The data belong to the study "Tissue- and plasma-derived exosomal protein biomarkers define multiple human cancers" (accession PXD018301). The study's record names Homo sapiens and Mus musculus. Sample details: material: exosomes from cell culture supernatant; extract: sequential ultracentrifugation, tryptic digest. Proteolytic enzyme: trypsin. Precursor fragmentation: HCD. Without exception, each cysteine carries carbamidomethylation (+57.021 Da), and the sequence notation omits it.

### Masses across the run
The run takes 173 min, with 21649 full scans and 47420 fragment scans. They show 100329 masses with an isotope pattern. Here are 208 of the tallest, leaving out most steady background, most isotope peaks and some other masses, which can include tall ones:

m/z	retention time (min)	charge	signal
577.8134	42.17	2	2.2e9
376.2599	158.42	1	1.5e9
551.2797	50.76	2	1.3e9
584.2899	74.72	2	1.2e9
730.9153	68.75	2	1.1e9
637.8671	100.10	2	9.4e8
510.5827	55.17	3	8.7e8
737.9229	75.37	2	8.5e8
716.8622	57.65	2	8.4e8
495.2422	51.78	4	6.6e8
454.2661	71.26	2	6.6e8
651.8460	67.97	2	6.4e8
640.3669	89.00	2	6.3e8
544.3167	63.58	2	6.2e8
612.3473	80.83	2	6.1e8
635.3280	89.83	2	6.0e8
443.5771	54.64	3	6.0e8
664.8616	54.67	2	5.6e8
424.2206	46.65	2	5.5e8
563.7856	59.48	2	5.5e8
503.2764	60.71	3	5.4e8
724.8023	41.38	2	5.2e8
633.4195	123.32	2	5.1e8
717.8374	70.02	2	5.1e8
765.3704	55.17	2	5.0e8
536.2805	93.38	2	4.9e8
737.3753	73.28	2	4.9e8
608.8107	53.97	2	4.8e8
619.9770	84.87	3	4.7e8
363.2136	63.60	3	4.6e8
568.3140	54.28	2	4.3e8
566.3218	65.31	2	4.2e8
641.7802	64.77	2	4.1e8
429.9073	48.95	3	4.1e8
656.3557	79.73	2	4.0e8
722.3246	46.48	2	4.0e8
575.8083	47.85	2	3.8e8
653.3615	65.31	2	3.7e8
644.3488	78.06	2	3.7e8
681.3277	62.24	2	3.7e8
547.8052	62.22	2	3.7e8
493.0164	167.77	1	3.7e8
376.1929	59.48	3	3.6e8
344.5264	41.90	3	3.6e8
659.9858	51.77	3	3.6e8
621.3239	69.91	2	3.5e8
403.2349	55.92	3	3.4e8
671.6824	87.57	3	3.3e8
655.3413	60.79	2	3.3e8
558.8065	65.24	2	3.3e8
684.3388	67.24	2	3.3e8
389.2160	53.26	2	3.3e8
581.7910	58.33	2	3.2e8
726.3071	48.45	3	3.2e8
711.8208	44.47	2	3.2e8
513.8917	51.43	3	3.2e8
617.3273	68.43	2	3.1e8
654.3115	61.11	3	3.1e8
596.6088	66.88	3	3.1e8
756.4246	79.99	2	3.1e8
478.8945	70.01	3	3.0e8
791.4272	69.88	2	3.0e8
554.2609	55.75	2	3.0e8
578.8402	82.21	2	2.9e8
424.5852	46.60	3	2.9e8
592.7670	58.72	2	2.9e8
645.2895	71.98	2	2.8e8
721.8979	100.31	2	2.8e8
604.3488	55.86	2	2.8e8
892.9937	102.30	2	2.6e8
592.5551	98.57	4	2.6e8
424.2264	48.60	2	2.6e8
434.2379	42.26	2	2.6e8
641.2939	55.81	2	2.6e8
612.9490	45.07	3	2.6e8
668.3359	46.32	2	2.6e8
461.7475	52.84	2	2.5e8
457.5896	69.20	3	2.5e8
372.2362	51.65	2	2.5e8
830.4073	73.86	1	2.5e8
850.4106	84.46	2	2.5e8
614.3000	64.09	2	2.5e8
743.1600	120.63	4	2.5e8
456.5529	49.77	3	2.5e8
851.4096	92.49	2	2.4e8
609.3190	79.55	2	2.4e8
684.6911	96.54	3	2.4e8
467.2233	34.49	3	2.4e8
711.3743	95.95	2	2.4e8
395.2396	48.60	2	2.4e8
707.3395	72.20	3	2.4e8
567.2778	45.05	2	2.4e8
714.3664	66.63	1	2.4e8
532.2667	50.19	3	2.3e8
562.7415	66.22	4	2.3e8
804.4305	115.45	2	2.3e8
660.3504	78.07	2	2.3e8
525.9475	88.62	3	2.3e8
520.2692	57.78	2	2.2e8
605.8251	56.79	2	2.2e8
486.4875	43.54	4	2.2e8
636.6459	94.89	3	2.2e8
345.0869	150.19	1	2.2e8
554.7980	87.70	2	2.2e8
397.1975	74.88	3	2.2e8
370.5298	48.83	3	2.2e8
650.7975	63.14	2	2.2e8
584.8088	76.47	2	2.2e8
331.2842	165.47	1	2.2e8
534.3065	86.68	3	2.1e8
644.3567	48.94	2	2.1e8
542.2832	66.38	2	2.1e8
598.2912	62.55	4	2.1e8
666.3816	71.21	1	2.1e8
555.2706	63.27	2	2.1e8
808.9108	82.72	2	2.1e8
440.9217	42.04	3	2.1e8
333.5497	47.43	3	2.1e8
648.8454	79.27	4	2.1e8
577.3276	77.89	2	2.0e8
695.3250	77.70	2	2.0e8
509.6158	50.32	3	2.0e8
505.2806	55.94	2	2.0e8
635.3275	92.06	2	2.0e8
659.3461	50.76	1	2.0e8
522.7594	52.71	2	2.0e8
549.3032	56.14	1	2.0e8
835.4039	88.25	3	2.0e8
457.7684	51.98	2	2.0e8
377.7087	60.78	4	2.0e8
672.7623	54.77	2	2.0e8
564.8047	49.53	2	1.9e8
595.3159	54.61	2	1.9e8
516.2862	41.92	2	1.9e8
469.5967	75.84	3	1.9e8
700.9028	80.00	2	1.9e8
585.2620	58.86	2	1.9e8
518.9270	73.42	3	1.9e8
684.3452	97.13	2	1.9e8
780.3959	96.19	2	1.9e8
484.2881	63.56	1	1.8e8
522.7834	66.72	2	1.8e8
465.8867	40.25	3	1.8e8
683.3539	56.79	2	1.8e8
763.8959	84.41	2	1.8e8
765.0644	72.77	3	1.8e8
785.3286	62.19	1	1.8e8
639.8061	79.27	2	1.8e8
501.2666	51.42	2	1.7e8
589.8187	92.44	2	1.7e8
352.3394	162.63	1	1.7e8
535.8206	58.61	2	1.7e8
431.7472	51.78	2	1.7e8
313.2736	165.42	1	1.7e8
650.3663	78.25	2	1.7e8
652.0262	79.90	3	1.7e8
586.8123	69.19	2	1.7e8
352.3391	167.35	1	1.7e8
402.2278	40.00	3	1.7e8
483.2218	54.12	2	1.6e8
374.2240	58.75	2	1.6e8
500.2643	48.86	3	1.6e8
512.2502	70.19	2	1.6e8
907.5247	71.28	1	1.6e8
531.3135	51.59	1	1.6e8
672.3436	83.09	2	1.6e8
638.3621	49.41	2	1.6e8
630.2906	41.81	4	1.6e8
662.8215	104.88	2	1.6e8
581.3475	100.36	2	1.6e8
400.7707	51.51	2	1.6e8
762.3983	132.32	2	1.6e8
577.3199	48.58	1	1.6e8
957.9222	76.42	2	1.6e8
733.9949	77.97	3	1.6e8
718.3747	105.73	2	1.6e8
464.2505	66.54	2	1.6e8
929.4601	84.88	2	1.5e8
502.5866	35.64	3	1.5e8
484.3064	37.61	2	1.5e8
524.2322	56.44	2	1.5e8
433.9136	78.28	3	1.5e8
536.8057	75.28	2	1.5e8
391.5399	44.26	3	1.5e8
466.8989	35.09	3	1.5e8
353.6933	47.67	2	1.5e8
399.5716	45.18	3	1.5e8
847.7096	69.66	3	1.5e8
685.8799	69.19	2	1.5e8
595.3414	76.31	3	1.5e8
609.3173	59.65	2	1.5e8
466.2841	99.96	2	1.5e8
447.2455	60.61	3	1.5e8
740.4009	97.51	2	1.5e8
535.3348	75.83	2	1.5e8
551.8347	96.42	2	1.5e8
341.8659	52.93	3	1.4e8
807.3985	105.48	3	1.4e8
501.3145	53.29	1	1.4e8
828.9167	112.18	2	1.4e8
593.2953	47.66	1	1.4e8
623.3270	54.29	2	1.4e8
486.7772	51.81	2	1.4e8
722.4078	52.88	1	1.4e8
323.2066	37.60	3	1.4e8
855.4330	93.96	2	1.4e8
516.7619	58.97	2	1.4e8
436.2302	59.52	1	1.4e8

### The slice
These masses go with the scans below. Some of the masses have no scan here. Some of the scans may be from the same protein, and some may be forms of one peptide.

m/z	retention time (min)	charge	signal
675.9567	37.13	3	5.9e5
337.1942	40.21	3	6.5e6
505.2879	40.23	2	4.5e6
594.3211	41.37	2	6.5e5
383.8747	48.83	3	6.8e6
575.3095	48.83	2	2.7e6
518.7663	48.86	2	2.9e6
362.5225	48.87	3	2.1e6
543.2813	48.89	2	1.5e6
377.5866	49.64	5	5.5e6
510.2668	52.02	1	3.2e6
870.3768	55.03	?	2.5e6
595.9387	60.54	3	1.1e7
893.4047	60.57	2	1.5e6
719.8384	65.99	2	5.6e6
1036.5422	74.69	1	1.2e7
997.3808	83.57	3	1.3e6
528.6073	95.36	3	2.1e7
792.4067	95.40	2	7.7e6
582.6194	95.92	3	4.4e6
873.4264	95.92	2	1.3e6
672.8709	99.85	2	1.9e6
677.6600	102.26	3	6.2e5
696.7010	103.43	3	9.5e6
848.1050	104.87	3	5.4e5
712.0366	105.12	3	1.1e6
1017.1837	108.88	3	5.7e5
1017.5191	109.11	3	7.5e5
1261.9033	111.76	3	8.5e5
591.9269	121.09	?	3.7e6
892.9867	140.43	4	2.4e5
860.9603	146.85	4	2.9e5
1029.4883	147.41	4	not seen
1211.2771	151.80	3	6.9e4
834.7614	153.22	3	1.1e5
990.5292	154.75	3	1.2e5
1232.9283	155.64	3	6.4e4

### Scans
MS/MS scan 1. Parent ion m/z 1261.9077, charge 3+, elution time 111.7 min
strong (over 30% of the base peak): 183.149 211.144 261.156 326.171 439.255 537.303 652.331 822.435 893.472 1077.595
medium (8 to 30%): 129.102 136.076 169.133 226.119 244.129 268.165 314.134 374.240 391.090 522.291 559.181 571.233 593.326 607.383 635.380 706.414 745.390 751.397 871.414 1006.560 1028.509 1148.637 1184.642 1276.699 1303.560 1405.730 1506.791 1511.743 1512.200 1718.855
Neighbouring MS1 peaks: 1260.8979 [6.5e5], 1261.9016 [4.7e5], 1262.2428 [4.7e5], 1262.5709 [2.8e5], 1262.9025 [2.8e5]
Candidate: no confident match

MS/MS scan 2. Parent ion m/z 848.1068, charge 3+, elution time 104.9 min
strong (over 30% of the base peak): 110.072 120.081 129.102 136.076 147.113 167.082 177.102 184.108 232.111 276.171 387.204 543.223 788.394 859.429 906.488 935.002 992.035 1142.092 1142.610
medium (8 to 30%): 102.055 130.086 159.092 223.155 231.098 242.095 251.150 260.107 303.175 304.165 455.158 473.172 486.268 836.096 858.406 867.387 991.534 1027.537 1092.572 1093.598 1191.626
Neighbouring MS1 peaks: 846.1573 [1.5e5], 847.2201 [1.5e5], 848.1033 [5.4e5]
Candidate: QMTEAIGPSTIRDLAVAGPEMQVK (0.90)
Fragment annotation:
y18(2+) 935.002
y11 1142.610
y19(2+)+i 992.035
y1 147.113
y1-H2O 129.102
y7 788.394
y22(2+) 1142.092
b5-H2O 543.223
y17(2+) 906.488
y8 859.429
a2 232.111
internal TIRD 486.268
b2 260.107
y19(2+) 991.534
b2-H2O 242.095
b4-NH3 473.172
y1-NH3 130.086
E immonium 102.055

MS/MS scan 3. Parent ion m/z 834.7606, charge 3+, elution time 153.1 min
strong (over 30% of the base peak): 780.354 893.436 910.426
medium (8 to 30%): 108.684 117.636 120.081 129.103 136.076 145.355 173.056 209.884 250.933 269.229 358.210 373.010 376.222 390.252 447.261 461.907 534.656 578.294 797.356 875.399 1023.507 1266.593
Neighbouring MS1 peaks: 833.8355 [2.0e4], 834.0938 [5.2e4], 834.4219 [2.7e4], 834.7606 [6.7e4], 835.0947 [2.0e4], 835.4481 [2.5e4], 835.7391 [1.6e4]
Candidate: DGSQYFVLLIVTDGVISDMAQTK picked at isotope +2 (0.90)
Fragment annotation:
y8 893.436
y7 780.354
b8 910.426
y5 578.294
b7 797.356
y3-H2O 358.210
y4 447.261
b9 1023.507
y3 376.222
b2 173.056
Y immonium 136.076
y1-H2O 129.103
F immonium 120.081

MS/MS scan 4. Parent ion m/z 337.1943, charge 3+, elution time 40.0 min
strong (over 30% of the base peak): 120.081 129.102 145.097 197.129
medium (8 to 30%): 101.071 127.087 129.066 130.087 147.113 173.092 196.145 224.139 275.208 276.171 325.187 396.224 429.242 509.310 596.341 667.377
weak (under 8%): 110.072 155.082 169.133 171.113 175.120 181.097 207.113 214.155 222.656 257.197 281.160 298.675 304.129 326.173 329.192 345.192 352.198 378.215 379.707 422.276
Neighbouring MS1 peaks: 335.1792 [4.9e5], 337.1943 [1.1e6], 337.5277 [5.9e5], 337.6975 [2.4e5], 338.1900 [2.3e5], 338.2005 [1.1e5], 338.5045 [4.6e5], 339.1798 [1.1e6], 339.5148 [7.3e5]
Candidate: QITASSFKK (0.99)
Fragment annotation:
y1-H2O 129.102
F immonium 120.081
y5 596.341
b3-H2O 325.187
y2 275.208
y1 147.113
y4 509.310
y1-NH3 130.087
b2-H2O 224.139
b4-H2O 396.224
a1 101.071
y6 667.377
y3 422.276
a2 214.155
b3-NH3 326.173
y5(2+) 298.675
y2-H2O 257.197

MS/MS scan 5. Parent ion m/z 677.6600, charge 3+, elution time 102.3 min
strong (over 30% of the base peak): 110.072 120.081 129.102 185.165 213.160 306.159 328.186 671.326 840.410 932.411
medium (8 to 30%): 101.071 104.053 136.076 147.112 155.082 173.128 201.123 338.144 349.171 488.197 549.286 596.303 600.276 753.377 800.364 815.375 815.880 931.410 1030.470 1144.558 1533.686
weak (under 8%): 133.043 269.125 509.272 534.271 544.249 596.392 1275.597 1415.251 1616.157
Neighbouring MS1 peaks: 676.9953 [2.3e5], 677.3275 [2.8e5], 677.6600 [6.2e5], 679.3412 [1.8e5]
Candidate: VVDAPGGGSM(ox)LVMEHLDMR picked at isotope +1 (0.80); alternatively VVDAP(ox)GGGSMLVMEHLDMR picked at isotope +1 (0.10)
Fragment annotation (first sequence):
y2 306.159
H immonium 110.072
y7+i 932.411
y5 671.326
y7 931.410
y8 1030.470
y6 800.364
M immonium 104.053
b7 596.303
internal PGGG 269.125
y4 534.271

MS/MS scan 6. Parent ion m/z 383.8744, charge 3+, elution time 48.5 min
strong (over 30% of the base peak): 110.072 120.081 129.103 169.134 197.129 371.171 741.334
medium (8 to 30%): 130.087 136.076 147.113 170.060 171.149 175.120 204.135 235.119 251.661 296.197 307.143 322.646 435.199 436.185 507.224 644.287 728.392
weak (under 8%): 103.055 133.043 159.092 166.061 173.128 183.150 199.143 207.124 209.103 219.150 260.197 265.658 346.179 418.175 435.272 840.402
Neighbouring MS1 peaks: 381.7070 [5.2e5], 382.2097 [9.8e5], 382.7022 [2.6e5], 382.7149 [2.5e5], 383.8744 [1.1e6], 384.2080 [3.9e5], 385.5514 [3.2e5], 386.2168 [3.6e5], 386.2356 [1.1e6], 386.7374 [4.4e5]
Candidate: LPVVPHAECK (0.99)
Fragment annotation:
y1-H2O 129.103
H immonium 110.072
y6(2+) 371.171
y6 741.334
y1-NH3 130.087
y4 507.224
y2 307.143
y1 147.113
y5(2+) 322.646
y5 644.287
y3 436.185
internal PHAE 435.199
internal PVV 296.197
y9(3+) 346.179
C(cam) immonium 133.043
y3-H2O 418.175
y7 840.402
a2 183.150

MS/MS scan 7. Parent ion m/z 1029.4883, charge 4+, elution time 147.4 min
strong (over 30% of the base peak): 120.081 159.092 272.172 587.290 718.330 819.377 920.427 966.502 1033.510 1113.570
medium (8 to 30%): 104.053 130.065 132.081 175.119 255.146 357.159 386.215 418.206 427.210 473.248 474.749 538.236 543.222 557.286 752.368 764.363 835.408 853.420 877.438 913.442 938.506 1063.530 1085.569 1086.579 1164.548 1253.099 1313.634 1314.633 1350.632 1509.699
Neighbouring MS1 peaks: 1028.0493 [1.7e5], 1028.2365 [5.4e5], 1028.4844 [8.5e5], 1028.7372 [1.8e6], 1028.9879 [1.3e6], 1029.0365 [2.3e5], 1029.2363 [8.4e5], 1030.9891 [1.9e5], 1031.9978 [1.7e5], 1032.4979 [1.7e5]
Candidate: RHEDTLTLFPMRGESVTVTMDNVGTWM(ox)LTSMNSSPR picked at isotope +2 (0.25); alternatively RHEDTLTLFPMRGESVTVTMDNVGTWMLTSM(ox)NSSPR picked at isotope +2 (0.15); alternatively RHEDTLTLFPMRGESVTVTM(ox)DNVGTWMLTSMNSSPR picked at isotope +2 (0.05); alternatively RHEDTLTLFPM(ox)RGESVTVTMDNVGTWMLTSMNSSPR picked at isotope +2 (0.05); alternatively other (0.50)
Fragment annotation (first sequence):
W immonium 159.092
b9 1113.570
y2 272.172
b8 966.502
F immonium 120.081
b7-H2O(2+) 418.206
b8-H2O(2+) 474.749
a9+i 1086.579
b7 853.420
y1 175.119
y2-NH3 255.146
M immonium 104.053
b6 752.368
a9 1085.569
a8 938.506
b7(2+) 427.210
b4 538.236
b7-H2O 835.408
b23(3+) 877.438
b35(3+) 1313.634
b9(2+) 557.286

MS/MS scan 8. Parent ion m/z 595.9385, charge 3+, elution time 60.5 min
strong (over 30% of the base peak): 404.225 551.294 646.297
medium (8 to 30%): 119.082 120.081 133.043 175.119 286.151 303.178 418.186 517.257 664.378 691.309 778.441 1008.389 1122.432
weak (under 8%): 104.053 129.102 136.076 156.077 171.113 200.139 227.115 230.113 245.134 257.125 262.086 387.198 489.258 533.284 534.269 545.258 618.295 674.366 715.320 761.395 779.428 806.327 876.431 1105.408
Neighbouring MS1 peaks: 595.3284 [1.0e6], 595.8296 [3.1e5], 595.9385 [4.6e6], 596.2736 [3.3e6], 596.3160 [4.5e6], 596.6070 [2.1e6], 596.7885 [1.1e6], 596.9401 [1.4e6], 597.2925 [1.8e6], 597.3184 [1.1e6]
Candidate: TCRVECSDNLFTQR (0.99)
Fragment annotation:
y4 551.294
y3 404.225
b5 646.297
y1 175.119
b8 1008.389
F immonium 120.081
b9 1122.432
y5 664.378
C(cam) immonium 133.043
b3 418.186
y2 303.178
b4 517.257
y2-NH3 286.151
b6 806.327
y3-NH3 387.198
y4-H2O 533.284
y4-NH3 534.269
y6-NH3 761.395
b2 262.086
internal TQ 230.113
a4 489.258
b9-NH3 1105.408

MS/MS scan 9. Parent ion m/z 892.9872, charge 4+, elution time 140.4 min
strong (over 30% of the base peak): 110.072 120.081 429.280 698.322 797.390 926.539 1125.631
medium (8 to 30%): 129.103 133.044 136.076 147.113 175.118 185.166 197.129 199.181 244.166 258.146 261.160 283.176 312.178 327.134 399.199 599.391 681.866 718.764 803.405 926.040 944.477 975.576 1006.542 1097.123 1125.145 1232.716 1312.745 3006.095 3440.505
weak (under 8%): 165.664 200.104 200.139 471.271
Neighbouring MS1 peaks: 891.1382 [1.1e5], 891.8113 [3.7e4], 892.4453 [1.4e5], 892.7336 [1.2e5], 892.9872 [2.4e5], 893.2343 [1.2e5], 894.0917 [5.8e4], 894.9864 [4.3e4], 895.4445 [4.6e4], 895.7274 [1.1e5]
Candidate: HDFLGQVFCTLGEIVGSQGSRLEKPIVGIPGKK picked at isotope +2 (0.90)
Fragment annotation:
F immonium 120.081
y4 429.280
y18(2+)+i 926.539
b7 797.390
b6 698.322
H immonium 110.072
y18(2+) 926.040
y1-H2O 129.103
y22(2+) 1125.145
y1 147.113
y19(2+) 975.576
internal EK 258.146
internal PGK 283.176
internal FL 261.160
b7(2+) 399.199
C(cam) immonium 133.044
y6 599.391

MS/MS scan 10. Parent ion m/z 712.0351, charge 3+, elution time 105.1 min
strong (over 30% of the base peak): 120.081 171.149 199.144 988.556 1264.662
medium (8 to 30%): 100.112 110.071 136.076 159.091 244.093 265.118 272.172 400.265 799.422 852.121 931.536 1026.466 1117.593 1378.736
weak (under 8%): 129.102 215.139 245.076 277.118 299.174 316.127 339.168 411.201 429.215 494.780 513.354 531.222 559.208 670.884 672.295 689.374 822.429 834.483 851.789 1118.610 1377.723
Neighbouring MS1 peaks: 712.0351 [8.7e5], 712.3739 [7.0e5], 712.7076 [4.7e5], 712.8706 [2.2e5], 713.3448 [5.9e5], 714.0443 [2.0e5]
Candidate: VVAGDEWLFEGPGTYIPRK (0.99)
Fragment annotation:
a2 171.149
b2 199.144
y9 988.556
y11 1264.662
F immonium 120.081
y3 400.265
y8 931.536
y10 1117.593
Y immonium 136.076
W immonium 159.091
internal TY 265.118
internal AGD 244.093
y12(2+) 689.374
y9(2+) 494.780
y7 834.483
internal EWL-H2O 411.201
internal EW 316.127
internal FE 277.118
y4 513.354
internal DE 245.076
y1-H2O 129.102
internal EWL 429.215

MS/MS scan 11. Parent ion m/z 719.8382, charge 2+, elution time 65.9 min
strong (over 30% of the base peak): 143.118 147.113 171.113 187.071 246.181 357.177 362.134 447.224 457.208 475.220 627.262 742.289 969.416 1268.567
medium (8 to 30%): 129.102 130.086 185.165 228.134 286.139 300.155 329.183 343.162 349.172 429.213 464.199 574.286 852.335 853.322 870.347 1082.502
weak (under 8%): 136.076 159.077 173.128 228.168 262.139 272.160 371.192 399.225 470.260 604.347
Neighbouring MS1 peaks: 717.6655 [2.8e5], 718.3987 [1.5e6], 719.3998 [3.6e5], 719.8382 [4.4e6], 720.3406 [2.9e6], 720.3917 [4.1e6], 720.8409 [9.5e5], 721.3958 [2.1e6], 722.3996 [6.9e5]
Candidate: AVGEIVQDYDSDK (0.99)
Fragment annotation:
a2 143.118
y8 969.416
b2 171.113
internal GE 187.071
y11 1268.567
y1 147.113
y6 742.289
b4 357.177
y5 627.262
b3 228.134
y7 870.347
y7-NH3 853.322
internal GEI 300.155
y9 1082.502
y3 349.172
y1-H2O 129.102
y4 464.199
internal VGE 286.139
y1-NH3 130.086
a4 329.183
y7-H2O 852.335
internal VQD 343.162
internal VGEI 399.225
y2 262.139
Y immonium 136.076
internal GE-CO 159.077
b5 470.260

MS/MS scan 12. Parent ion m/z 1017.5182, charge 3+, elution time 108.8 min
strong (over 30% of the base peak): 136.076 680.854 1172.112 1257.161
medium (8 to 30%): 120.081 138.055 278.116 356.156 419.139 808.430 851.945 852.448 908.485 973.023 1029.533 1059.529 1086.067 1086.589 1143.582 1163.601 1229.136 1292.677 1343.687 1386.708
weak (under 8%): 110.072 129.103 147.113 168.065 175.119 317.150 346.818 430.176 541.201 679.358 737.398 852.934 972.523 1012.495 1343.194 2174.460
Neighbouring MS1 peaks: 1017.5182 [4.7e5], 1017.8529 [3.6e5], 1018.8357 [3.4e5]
Candidate: YNSTAGIGDLNQLSAAIPATRVEVSVSCR picked at isotope +1 (0.99)
Fragment annotation:
b23(2+) 1172.112
y24(2+) 1257.161
y12(2+) 680.854
Y immonium 136.076
b2 278.116
y20(2+) 1086.067
y16(2+)+i 852.448
y12-NH3 1343.687
y19(2+) 1029.533
y17(2+) 908.485
y25(2+) 1292.677
y16(2+) 851.945
y18(2+)+i 973.023
y27(2+) 1386.708
y21(2+) 1143.582
y15(2+) 808.430
b23-NH3(2+) 1163.601
y18(2+) 972.523
y1 175.119
y13(2+) 737.398
y26(2+) 1343.194

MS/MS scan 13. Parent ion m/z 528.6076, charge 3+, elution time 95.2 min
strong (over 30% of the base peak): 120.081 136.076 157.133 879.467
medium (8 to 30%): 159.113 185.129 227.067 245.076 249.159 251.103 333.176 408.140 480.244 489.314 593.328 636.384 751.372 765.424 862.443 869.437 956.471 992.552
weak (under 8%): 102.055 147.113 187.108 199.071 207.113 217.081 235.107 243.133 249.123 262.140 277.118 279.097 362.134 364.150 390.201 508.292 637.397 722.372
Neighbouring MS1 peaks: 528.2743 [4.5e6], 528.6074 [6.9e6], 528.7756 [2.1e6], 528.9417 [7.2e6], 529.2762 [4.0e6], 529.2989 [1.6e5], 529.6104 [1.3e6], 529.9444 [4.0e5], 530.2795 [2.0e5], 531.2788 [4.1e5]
Candidate: AIEDYINEFSVRK (0.99)
Fragment annotation:
a2 157.133
Y immonium 136.076
y7 879.467
F immonium 120.081
internal ED 245.076
y5 636.384
b2 185.129
y4 489.314
internal EDY 408.140
y6 765.424
internal SV-CO 159.113
y8 992.552
internal DY-CO 251.103
internal ED-H2O 227.067
y7-NH3 862.443
internal EF 277.118
internal DY 279.097
y1 147.113
E immonium 102.055
internal SV 187.108
internal FS-CO 207.113
internal EFS 364.150
internal FS 235.107
internal ED-CO 217.081
internal EF-CO 249.123
internal IE 243.133

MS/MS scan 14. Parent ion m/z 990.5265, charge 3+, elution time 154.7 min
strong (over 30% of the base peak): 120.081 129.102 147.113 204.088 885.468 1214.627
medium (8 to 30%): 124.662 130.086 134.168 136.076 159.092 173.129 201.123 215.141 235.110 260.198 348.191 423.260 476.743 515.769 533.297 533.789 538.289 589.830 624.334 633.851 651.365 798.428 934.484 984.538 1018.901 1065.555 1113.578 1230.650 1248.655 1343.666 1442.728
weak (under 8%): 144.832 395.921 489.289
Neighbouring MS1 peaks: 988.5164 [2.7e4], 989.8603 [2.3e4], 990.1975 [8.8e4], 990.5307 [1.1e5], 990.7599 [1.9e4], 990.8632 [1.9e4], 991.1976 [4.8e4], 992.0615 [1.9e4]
Candidate: KYTNSGTVTLLSFLVETEVSFLDYIK picked at isotope +2 (0.99)
Fragment annotation:
F immonium 120.081
y10 1214.627
y1-H2O 129.102
y1 147.113
y7 885.468
y4 538.289
y8 984.538
Y immonium 136.076
y9 1113.578
y12 1442.728
b12-H2O(2+) 624.334
y3 423.260
internal LSF 348.191
y11 1343.666
y1-NH3 130.086
b12-NH3 1248.655
y5 651.365
b10 1065.555
b11(2+) 589.830
b9(2+) 476.743
y2 260.198
y6 798.428
internal TV 201.123
internal TV-CO 173.129

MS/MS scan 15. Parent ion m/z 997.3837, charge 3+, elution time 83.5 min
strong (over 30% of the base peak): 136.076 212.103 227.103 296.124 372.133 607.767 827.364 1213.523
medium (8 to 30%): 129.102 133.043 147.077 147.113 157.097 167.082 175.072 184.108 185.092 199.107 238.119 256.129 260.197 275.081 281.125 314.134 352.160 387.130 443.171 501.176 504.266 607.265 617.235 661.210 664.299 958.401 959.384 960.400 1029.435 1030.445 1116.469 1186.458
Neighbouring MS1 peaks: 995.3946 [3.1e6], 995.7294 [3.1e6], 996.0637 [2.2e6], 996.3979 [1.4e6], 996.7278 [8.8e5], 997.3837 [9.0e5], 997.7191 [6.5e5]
Candidate: EDEELSCDHYCHNYIGGYYCSCR picked at isotope +3 (0.55); alternatively other (0.45)
Fragment annotation:
Y immonium 136.076
y18(2+) 1186.458
C(cam) immonium 133.043

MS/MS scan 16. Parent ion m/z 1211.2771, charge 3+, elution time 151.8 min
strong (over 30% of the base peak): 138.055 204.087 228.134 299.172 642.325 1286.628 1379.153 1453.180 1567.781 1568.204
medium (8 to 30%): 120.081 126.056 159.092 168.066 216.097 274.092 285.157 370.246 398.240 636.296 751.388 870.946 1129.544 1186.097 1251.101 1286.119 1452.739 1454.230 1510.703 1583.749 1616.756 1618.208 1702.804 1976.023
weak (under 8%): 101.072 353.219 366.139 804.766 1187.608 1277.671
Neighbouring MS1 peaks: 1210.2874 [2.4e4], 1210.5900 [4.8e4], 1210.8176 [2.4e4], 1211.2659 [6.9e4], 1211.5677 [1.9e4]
Candidate: LNAVVNDFWAEISESVDKIEVLYEDEGFRSR picked at isotope +2 (0.90)
Fragment annotation:
b3 299.172
b2 228.134
y22(2+)+i 1286.628
y23(2+) 1379.153
b4 398.240
y27(2+) 1616.756
F immonium 120.081
y19(2+) 1129.544
y14(2+) 870.946
y6 751.388
internal NAV 285.157
a4 370.246
W immonium 159.092
y20(2+) 1186.097
y22(2+) 1286.119
y10(2+) 636.296

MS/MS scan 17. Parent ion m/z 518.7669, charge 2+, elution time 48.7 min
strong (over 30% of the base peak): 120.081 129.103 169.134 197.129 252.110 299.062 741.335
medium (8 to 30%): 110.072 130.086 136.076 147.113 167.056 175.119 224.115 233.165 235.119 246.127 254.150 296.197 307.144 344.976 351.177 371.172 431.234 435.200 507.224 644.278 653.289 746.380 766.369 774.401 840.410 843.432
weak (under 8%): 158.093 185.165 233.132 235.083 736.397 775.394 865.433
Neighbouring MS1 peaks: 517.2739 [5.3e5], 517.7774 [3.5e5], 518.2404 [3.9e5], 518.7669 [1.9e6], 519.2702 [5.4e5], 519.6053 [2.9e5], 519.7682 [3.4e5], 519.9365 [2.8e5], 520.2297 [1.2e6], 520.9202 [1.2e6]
Relative to scan 6, this peptide measures about 113.08 Da lighter. The two peak together, so the shorter may have broken off the longer in the ion source. Shared peaks include that scan's y1, y2, y4, y5, y6, y6(2+) and y7.
Candidate: PVVPHAECK (0.99)
Fragment annotation:
b2 197.129
a2 169.134
y6 741.335
y1-H2O 129.103
H immonium 110.072
internal PH 235.119
y4 507.224
y5 644.278
y1 147.113
y6(2+) 371.172
y2 307.144
internal PHAE 435.200
b3 296.197
y1-NH3 130.086
y7 840.410

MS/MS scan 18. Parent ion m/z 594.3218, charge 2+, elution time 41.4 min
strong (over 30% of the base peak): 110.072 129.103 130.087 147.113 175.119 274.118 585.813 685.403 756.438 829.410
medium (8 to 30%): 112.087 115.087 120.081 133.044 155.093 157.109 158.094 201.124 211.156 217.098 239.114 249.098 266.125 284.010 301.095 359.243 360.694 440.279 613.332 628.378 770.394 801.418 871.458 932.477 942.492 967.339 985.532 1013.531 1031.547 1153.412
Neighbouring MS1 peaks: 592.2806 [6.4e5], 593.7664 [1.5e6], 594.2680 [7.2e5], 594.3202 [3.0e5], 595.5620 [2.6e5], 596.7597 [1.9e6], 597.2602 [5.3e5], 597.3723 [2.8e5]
Candidate: RVVEESELAR (0.99)
Fragment annotation:
p-NH3(2+) 585.813
y1 175.119
b7 829.410
y9 1031.547
R-NH3 immonium 112.087
y1-NH3 158.094
a7 801.418
y8 932.477
b9 1013.531
y3 359.243
b8 942.492
b5 613.332
y1-H2O 157.109
a9 985.532

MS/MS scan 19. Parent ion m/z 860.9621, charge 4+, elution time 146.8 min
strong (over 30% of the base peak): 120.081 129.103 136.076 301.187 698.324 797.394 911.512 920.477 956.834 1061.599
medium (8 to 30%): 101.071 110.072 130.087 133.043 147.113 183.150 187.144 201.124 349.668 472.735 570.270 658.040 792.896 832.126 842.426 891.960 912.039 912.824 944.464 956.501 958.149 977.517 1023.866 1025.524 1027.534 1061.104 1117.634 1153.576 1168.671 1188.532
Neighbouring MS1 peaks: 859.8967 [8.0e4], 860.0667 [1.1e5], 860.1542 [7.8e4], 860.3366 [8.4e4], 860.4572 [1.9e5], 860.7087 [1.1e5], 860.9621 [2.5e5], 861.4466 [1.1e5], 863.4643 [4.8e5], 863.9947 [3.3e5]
Candidate: HDFLGQVFCTLGEIVGSQGSRLEKPIVGIPGK picked at isotope +2 (0.90)
Fragment annotation:
y3 301.187
F immonium 120.081
y21(2+)+i 1061.599
b7 797.394
b6 698.324
y1-H2O 129.103
y1 147.113
y21(2+) 1061.104
b6(2+) 349.668
C(cam) immonium 133.043
b8 944.464
H immonium 110.072
b5 570.270
Q immonium 101.071
y1-NH3 130.087
b8(2+) 472.735

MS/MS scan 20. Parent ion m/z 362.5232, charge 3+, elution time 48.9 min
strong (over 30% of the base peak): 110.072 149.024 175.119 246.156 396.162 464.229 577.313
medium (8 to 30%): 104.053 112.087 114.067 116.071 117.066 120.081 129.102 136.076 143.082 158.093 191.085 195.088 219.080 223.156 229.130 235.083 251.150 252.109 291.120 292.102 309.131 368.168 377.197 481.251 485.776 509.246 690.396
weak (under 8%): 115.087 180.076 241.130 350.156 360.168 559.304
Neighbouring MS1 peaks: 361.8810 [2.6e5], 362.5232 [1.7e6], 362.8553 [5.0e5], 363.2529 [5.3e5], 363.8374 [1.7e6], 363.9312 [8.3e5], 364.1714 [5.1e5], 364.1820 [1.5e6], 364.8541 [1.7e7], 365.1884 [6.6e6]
Candidate: SGNHILSMAR (0.99)
Fragment annotation:
H immonium 110.072
y4 464.229
y1 175.119
y5 577.313
y2 246.156
b4 396.162
a4 368.168
y6 690.396
y2-NH3 229.130
y1-NH3 158.093
y3 377.197
internal GNH 309.131
internal HI-CO 223.156
a5 481.251
a2 117.066
internal NH 252.109
M immonium 104.053
b5 509.246
internal HI 251.150
R-NH3 immonium 112.087
internal SM-CO 191.085
internal SM 219.080
y5-H2O 559.304
y3-NH3 360.168

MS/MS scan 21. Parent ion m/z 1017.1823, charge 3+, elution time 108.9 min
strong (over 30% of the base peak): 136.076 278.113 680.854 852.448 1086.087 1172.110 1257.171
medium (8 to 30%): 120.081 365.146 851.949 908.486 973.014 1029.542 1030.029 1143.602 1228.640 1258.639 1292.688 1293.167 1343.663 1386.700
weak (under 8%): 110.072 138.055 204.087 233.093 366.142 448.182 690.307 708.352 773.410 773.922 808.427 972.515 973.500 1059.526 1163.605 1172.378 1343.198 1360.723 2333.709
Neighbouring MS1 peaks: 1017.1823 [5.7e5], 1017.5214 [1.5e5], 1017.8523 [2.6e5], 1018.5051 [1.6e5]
Candidate: YNSTAGIGDLNQLSAAIPATRVEVSVSCR (0.99)
Fragment annotation:
b23(2+) 1172.110
y24(2+) 1257.171
Y immonium 136.076
y12(2+) 680.854
y16(2+)+i 852.448
b2 278.113
y20(2+) 1086.087
y16(2+) 851.949
y21(2+) 1143.602
y25(2+) 1292.688
y23(2+) 1228.640
y19(2+) 1029.542
y17(2+) 908.486
y27(2+) 1386.700
y12-NH3 1343.663
y18(2+)+i 973.014
b3 365.146
y18(2+) 972.515
b4-H2O 448.182
b7-NH3 690.307
y15(2+) 808.427
y26(2+) 1343.198
b23-NH3(2+) 1163.605
y12 1360.723

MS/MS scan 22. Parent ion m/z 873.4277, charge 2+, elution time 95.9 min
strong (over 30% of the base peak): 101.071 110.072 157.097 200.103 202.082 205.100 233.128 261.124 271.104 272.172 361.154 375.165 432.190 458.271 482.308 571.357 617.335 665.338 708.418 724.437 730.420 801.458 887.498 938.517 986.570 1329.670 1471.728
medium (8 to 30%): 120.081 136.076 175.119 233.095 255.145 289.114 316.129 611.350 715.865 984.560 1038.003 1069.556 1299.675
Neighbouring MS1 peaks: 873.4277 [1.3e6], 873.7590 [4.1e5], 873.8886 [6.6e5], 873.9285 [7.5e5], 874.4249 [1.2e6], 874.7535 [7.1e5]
Candidate: WETPYMHALAAAAASR (0.99)
Fragment annotation:
y10 938.517
y9 801.458
y13(2+) 665.338
y13 1329.670
H immonium 110.072
y8 730.420
y7 617.335
Y immonium 136.076
b2 316.129
y14(2+) 715.865
y1 175.119
y11 1069.556

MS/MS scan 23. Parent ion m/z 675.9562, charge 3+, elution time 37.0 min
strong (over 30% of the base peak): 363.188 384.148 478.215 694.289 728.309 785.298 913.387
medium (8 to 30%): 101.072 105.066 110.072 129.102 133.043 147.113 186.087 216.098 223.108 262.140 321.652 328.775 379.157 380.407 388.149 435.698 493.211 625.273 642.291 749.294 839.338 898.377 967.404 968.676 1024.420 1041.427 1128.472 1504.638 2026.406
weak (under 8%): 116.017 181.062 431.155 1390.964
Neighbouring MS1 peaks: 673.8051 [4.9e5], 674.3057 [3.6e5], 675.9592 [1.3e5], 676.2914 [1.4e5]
Candidate: ATGHSGGGCISQGQSYDTDK (0.99)
Fragment annotation:
b9 785.298
y8 913.387
y6 728.309
y3 363.188
y4 478.215
b9-H2O(2+) 384.148
y10 1128.472
Q immonium 101.072
y1 147.113
y2 262.140
y9-NH3 1024.420
H immonium 110.072
internal SQ 216.098
C(cam) immonium 133.043
b8 625.273
y1-H2O 129.102
b10 898.377
b11(2+) 493.211
b11-H2O 967.404
y7-NH3 839.338
internal QG 186.087

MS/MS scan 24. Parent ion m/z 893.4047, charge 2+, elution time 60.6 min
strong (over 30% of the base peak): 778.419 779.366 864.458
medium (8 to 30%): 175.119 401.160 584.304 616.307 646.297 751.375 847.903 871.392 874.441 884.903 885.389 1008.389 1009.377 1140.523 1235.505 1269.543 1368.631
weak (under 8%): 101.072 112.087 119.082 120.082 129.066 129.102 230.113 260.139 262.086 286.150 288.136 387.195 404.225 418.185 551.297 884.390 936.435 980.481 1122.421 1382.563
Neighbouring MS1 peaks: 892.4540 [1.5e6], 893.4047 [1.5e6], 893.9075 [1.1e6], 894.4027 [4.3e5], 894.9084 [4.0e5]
The same neutral mass as scan 8, in a different charge state and at about the same time. Shared peaks include scan 8's b2, b3, b5, b8, b9, y1, y3 and y4.
Candidate: TCRVECSDNLFTQR (0.99)
Fragment annotation:
y6 778.419
b8 1008.389
y1 175.119
p-NH3(2+) 884.903
y9 1140.523
y11 1368.631
b5 646.297
b10 1235.505
y10 1269.543
b3-NH3 401.160
R-NH3 immonium 112.087
y3 404.225
b2 262.086
p-H2O(2+) 884.390
b11 1382.563
b3 418.185
F immonium 120.082
y2-NH3 286.150
internal TQ 230.113
y8 980.481
b9 1122.421
Q immonium 101.072
y4 551.297
y3-NH3 387.195

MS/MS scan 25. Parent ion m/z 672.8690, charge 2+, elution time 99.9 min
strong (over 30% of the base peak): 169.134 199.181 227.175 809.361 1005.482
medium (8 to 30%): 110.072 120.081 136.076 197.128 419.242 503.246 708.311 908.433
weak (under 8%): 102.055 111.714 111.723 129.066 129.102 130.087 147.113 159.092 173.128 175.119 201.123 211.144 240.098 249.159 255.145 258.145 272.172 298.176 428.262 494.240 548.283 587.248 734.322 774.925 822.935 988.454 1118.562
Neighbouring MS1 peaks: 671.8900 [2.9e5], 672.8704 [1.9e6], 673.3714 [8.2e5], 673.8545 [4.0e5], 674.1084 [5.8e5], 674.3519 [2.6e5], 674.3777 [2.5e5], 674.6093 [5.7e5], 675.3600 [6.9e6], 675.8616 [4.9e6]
Candidate: LLIPVTCEFPR (0.99)
Fragment annotation:
y8 1005.482
b2 227.175
a2 199.181
y6 809.361
internal PV-CO 169.134
y8(2+) 503.246
internal PV 197.128
y7 908.433
F immonium 120.081
y5 708.311
y3 419.242
y8-H2O(2+) 494.240
y2 272.172
y1 175.119
internal VT-CO 173.128
y9 1118.562
y2-NH3 255.145
internal PVTCE 587.248
internal PVT 298.176
internal VT 201.123
E immonium 102.055
y4 548.283
internal IP 211.144
internal PVTCEF 734.322
y8-NH3 988.454

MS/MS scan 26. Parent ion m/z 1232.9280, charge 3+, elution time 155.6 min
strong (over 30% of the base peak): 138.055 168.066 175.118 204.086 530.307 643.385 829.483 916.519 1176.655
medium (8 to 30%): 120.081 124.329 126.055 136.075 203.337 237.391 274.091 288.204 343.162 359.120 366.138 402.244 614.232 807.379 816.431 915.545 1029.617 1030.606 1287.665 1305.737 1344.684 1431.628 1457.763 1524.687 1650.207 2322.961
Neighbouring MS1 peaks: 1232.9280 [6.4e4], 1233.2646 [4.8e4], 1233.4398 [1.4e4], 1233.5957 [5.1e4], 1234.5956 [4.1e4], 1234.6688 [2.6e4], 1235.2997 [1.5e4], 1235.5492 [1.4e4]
Candidate: EDNLLMAYQICFDLYESASQQFLSSVIQNLR picked at isotope +1 (0.80); alternatively other (0.20)
Fragment annotation:
y8 916.519
y4 530.307
y7 829.483
y5 643.385
y1 175.118
y10 1176.655
y9 1029.617
Y immonium 136.075
F immonium 120.081
y2 288.204
b3 359.120
y3 402.244
internal DNL 343.162

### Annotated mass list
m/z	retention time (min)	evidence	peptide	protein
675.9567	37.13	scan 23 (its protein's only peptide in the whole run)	ATGHSGGGCISQGQSYDTDK	Fn3krp (rests on one peptide)
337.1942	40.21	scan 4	QITASSFKK	F5
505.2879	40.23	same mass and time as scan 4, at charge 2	QITASSFKK	F5
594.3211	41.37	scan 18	RVVEESELAR	C9
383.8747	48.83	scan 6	LPVVPHAECK	MASP1
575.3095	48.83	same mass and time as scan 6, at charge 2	LPVVPHAECK	MASP1
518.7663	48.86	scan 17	PVVPHAECK	MASP1
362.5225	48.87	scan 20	SGNHILSMAR	CPNE8
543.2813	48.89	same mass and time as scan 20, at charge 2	SGNHILSMAR	CPNE8
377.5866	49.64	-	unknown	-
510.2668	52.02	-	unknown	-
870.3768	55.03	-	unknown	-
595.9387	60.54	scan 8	TCRVECSDNLFTQR	MASP1 (or a close relative)
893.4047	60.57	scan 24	TCRVECSDNLFTQR	MASP1 (or a close relative)
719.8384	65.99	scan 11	AVGEIVQDYDSDK	CPNE8
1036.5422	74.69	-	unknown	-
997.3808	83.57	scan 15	EDEELSCDHYCHNYIGGYYCSCR picked at isotope +3 (uncertain)	MASP1 (or a close relative), if the peptide is right
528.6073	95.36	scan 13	AIEDYINEFSVRK	C9
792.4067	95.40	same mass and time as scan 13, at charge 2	AIEDYINEFSVRK	C9
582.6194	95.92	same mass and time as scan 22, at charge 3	WETPYMHALAAAAASR	Gamt
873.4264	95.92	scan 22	WETPYMHALAAAAASR	Gamt
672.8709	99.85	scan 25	LLIPVTCEFPR	OIT3
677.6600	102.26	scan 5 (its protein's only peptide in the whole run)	VVDAPGGGSM(ox)LVMEHLDMR picked at isotope +1 (site uncertain)	Fn3krp (rests on one peptide)
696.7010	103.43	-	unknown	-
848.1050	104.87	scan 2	QMTEAIGPSTIRDLAVAGPEMQVK	MVP
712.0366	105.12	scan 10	VVAGDEWLFEGPGTYIPRK	MVP
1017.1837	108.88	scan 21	YNSTAGIGDLNQLSAAIPATRVEVSVSCR	CPNE8
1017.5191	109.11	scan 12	YNSTAGIGDLNQLSAAIPATRVEVSVSCR picked at isotope +1	CPNE8
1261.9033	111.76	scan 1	unknown	-
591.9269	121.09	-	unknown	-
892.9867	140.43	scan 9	HDFLGQVFCTLGEIVGSQGSRLEKPIVGIPGKK picked at isotope +2	CPNE8
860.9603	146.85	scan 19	HDFLGQVFCTLGEIVGSQGSRLEKPIVGIPGK picked at isotope +2	CPNE8
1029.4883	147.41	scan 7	RHEDTLTLFPMRGESVTVTMDNVGTWM(ox)LTSMNSSPR picked at isotope +2 (only a guess)	F5, if the peptide is right
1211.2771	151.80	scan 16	LNAVVNDFWAEISESVDKIEVLYEDEGFRSR picked at isotope +2	PSMD1
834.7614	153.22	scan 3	DGSQYFVLLIVTDGVISDMAQTK picked at isotope +2	CPNE8
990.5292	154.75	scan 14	KYTNSGTVTLLSFLVETEVSFLDYIK picked at isotope +2	CPNE8
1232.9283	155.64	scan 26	EDNLLMAYQICFDLYESASQQFLSSVIQNLR picked at isotope +1 (uncertain)	PSMD1, if the peptide is right

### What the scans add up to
- Scans 2 and 10: 2 peptides of Major vault protein (MVP, Q14764). These scans cover residues 137-155 and 797-820 of its 893 residues.
- Scans 3, 9, 11, 12, 14, 19, 20 and 21: 7 peptides of Copine-8 (CPNE8, Q86YQ8). These scans cover residues 5-33, 110-142, 278-303, 346-358, 431-453 and 513-522 of its 564 residues.
- Scans 5 and 23: 2 peptides of Ketosamine-3-kinase (Fn3krp, Q8K274, Mus musculus). These scans cover residues 16-35 and 76-94 of its 309 residues.
- Scans 6, 8, 17 and 24: 3 peptides of Isoform 2 of Mannan-binding lectin serine protease 1 (MASP1, P48740-2). These scans cover residues 180-193 and 622-631 of its 728 residues. 1 of the peptides could also come from a close relative. Scan 15 may belong here too.
- Scans 13 and 18: 2 peptides of Complement component C9 (C9, P02748). These scans cover residues 145-154 and 497-509 of its 559 residues.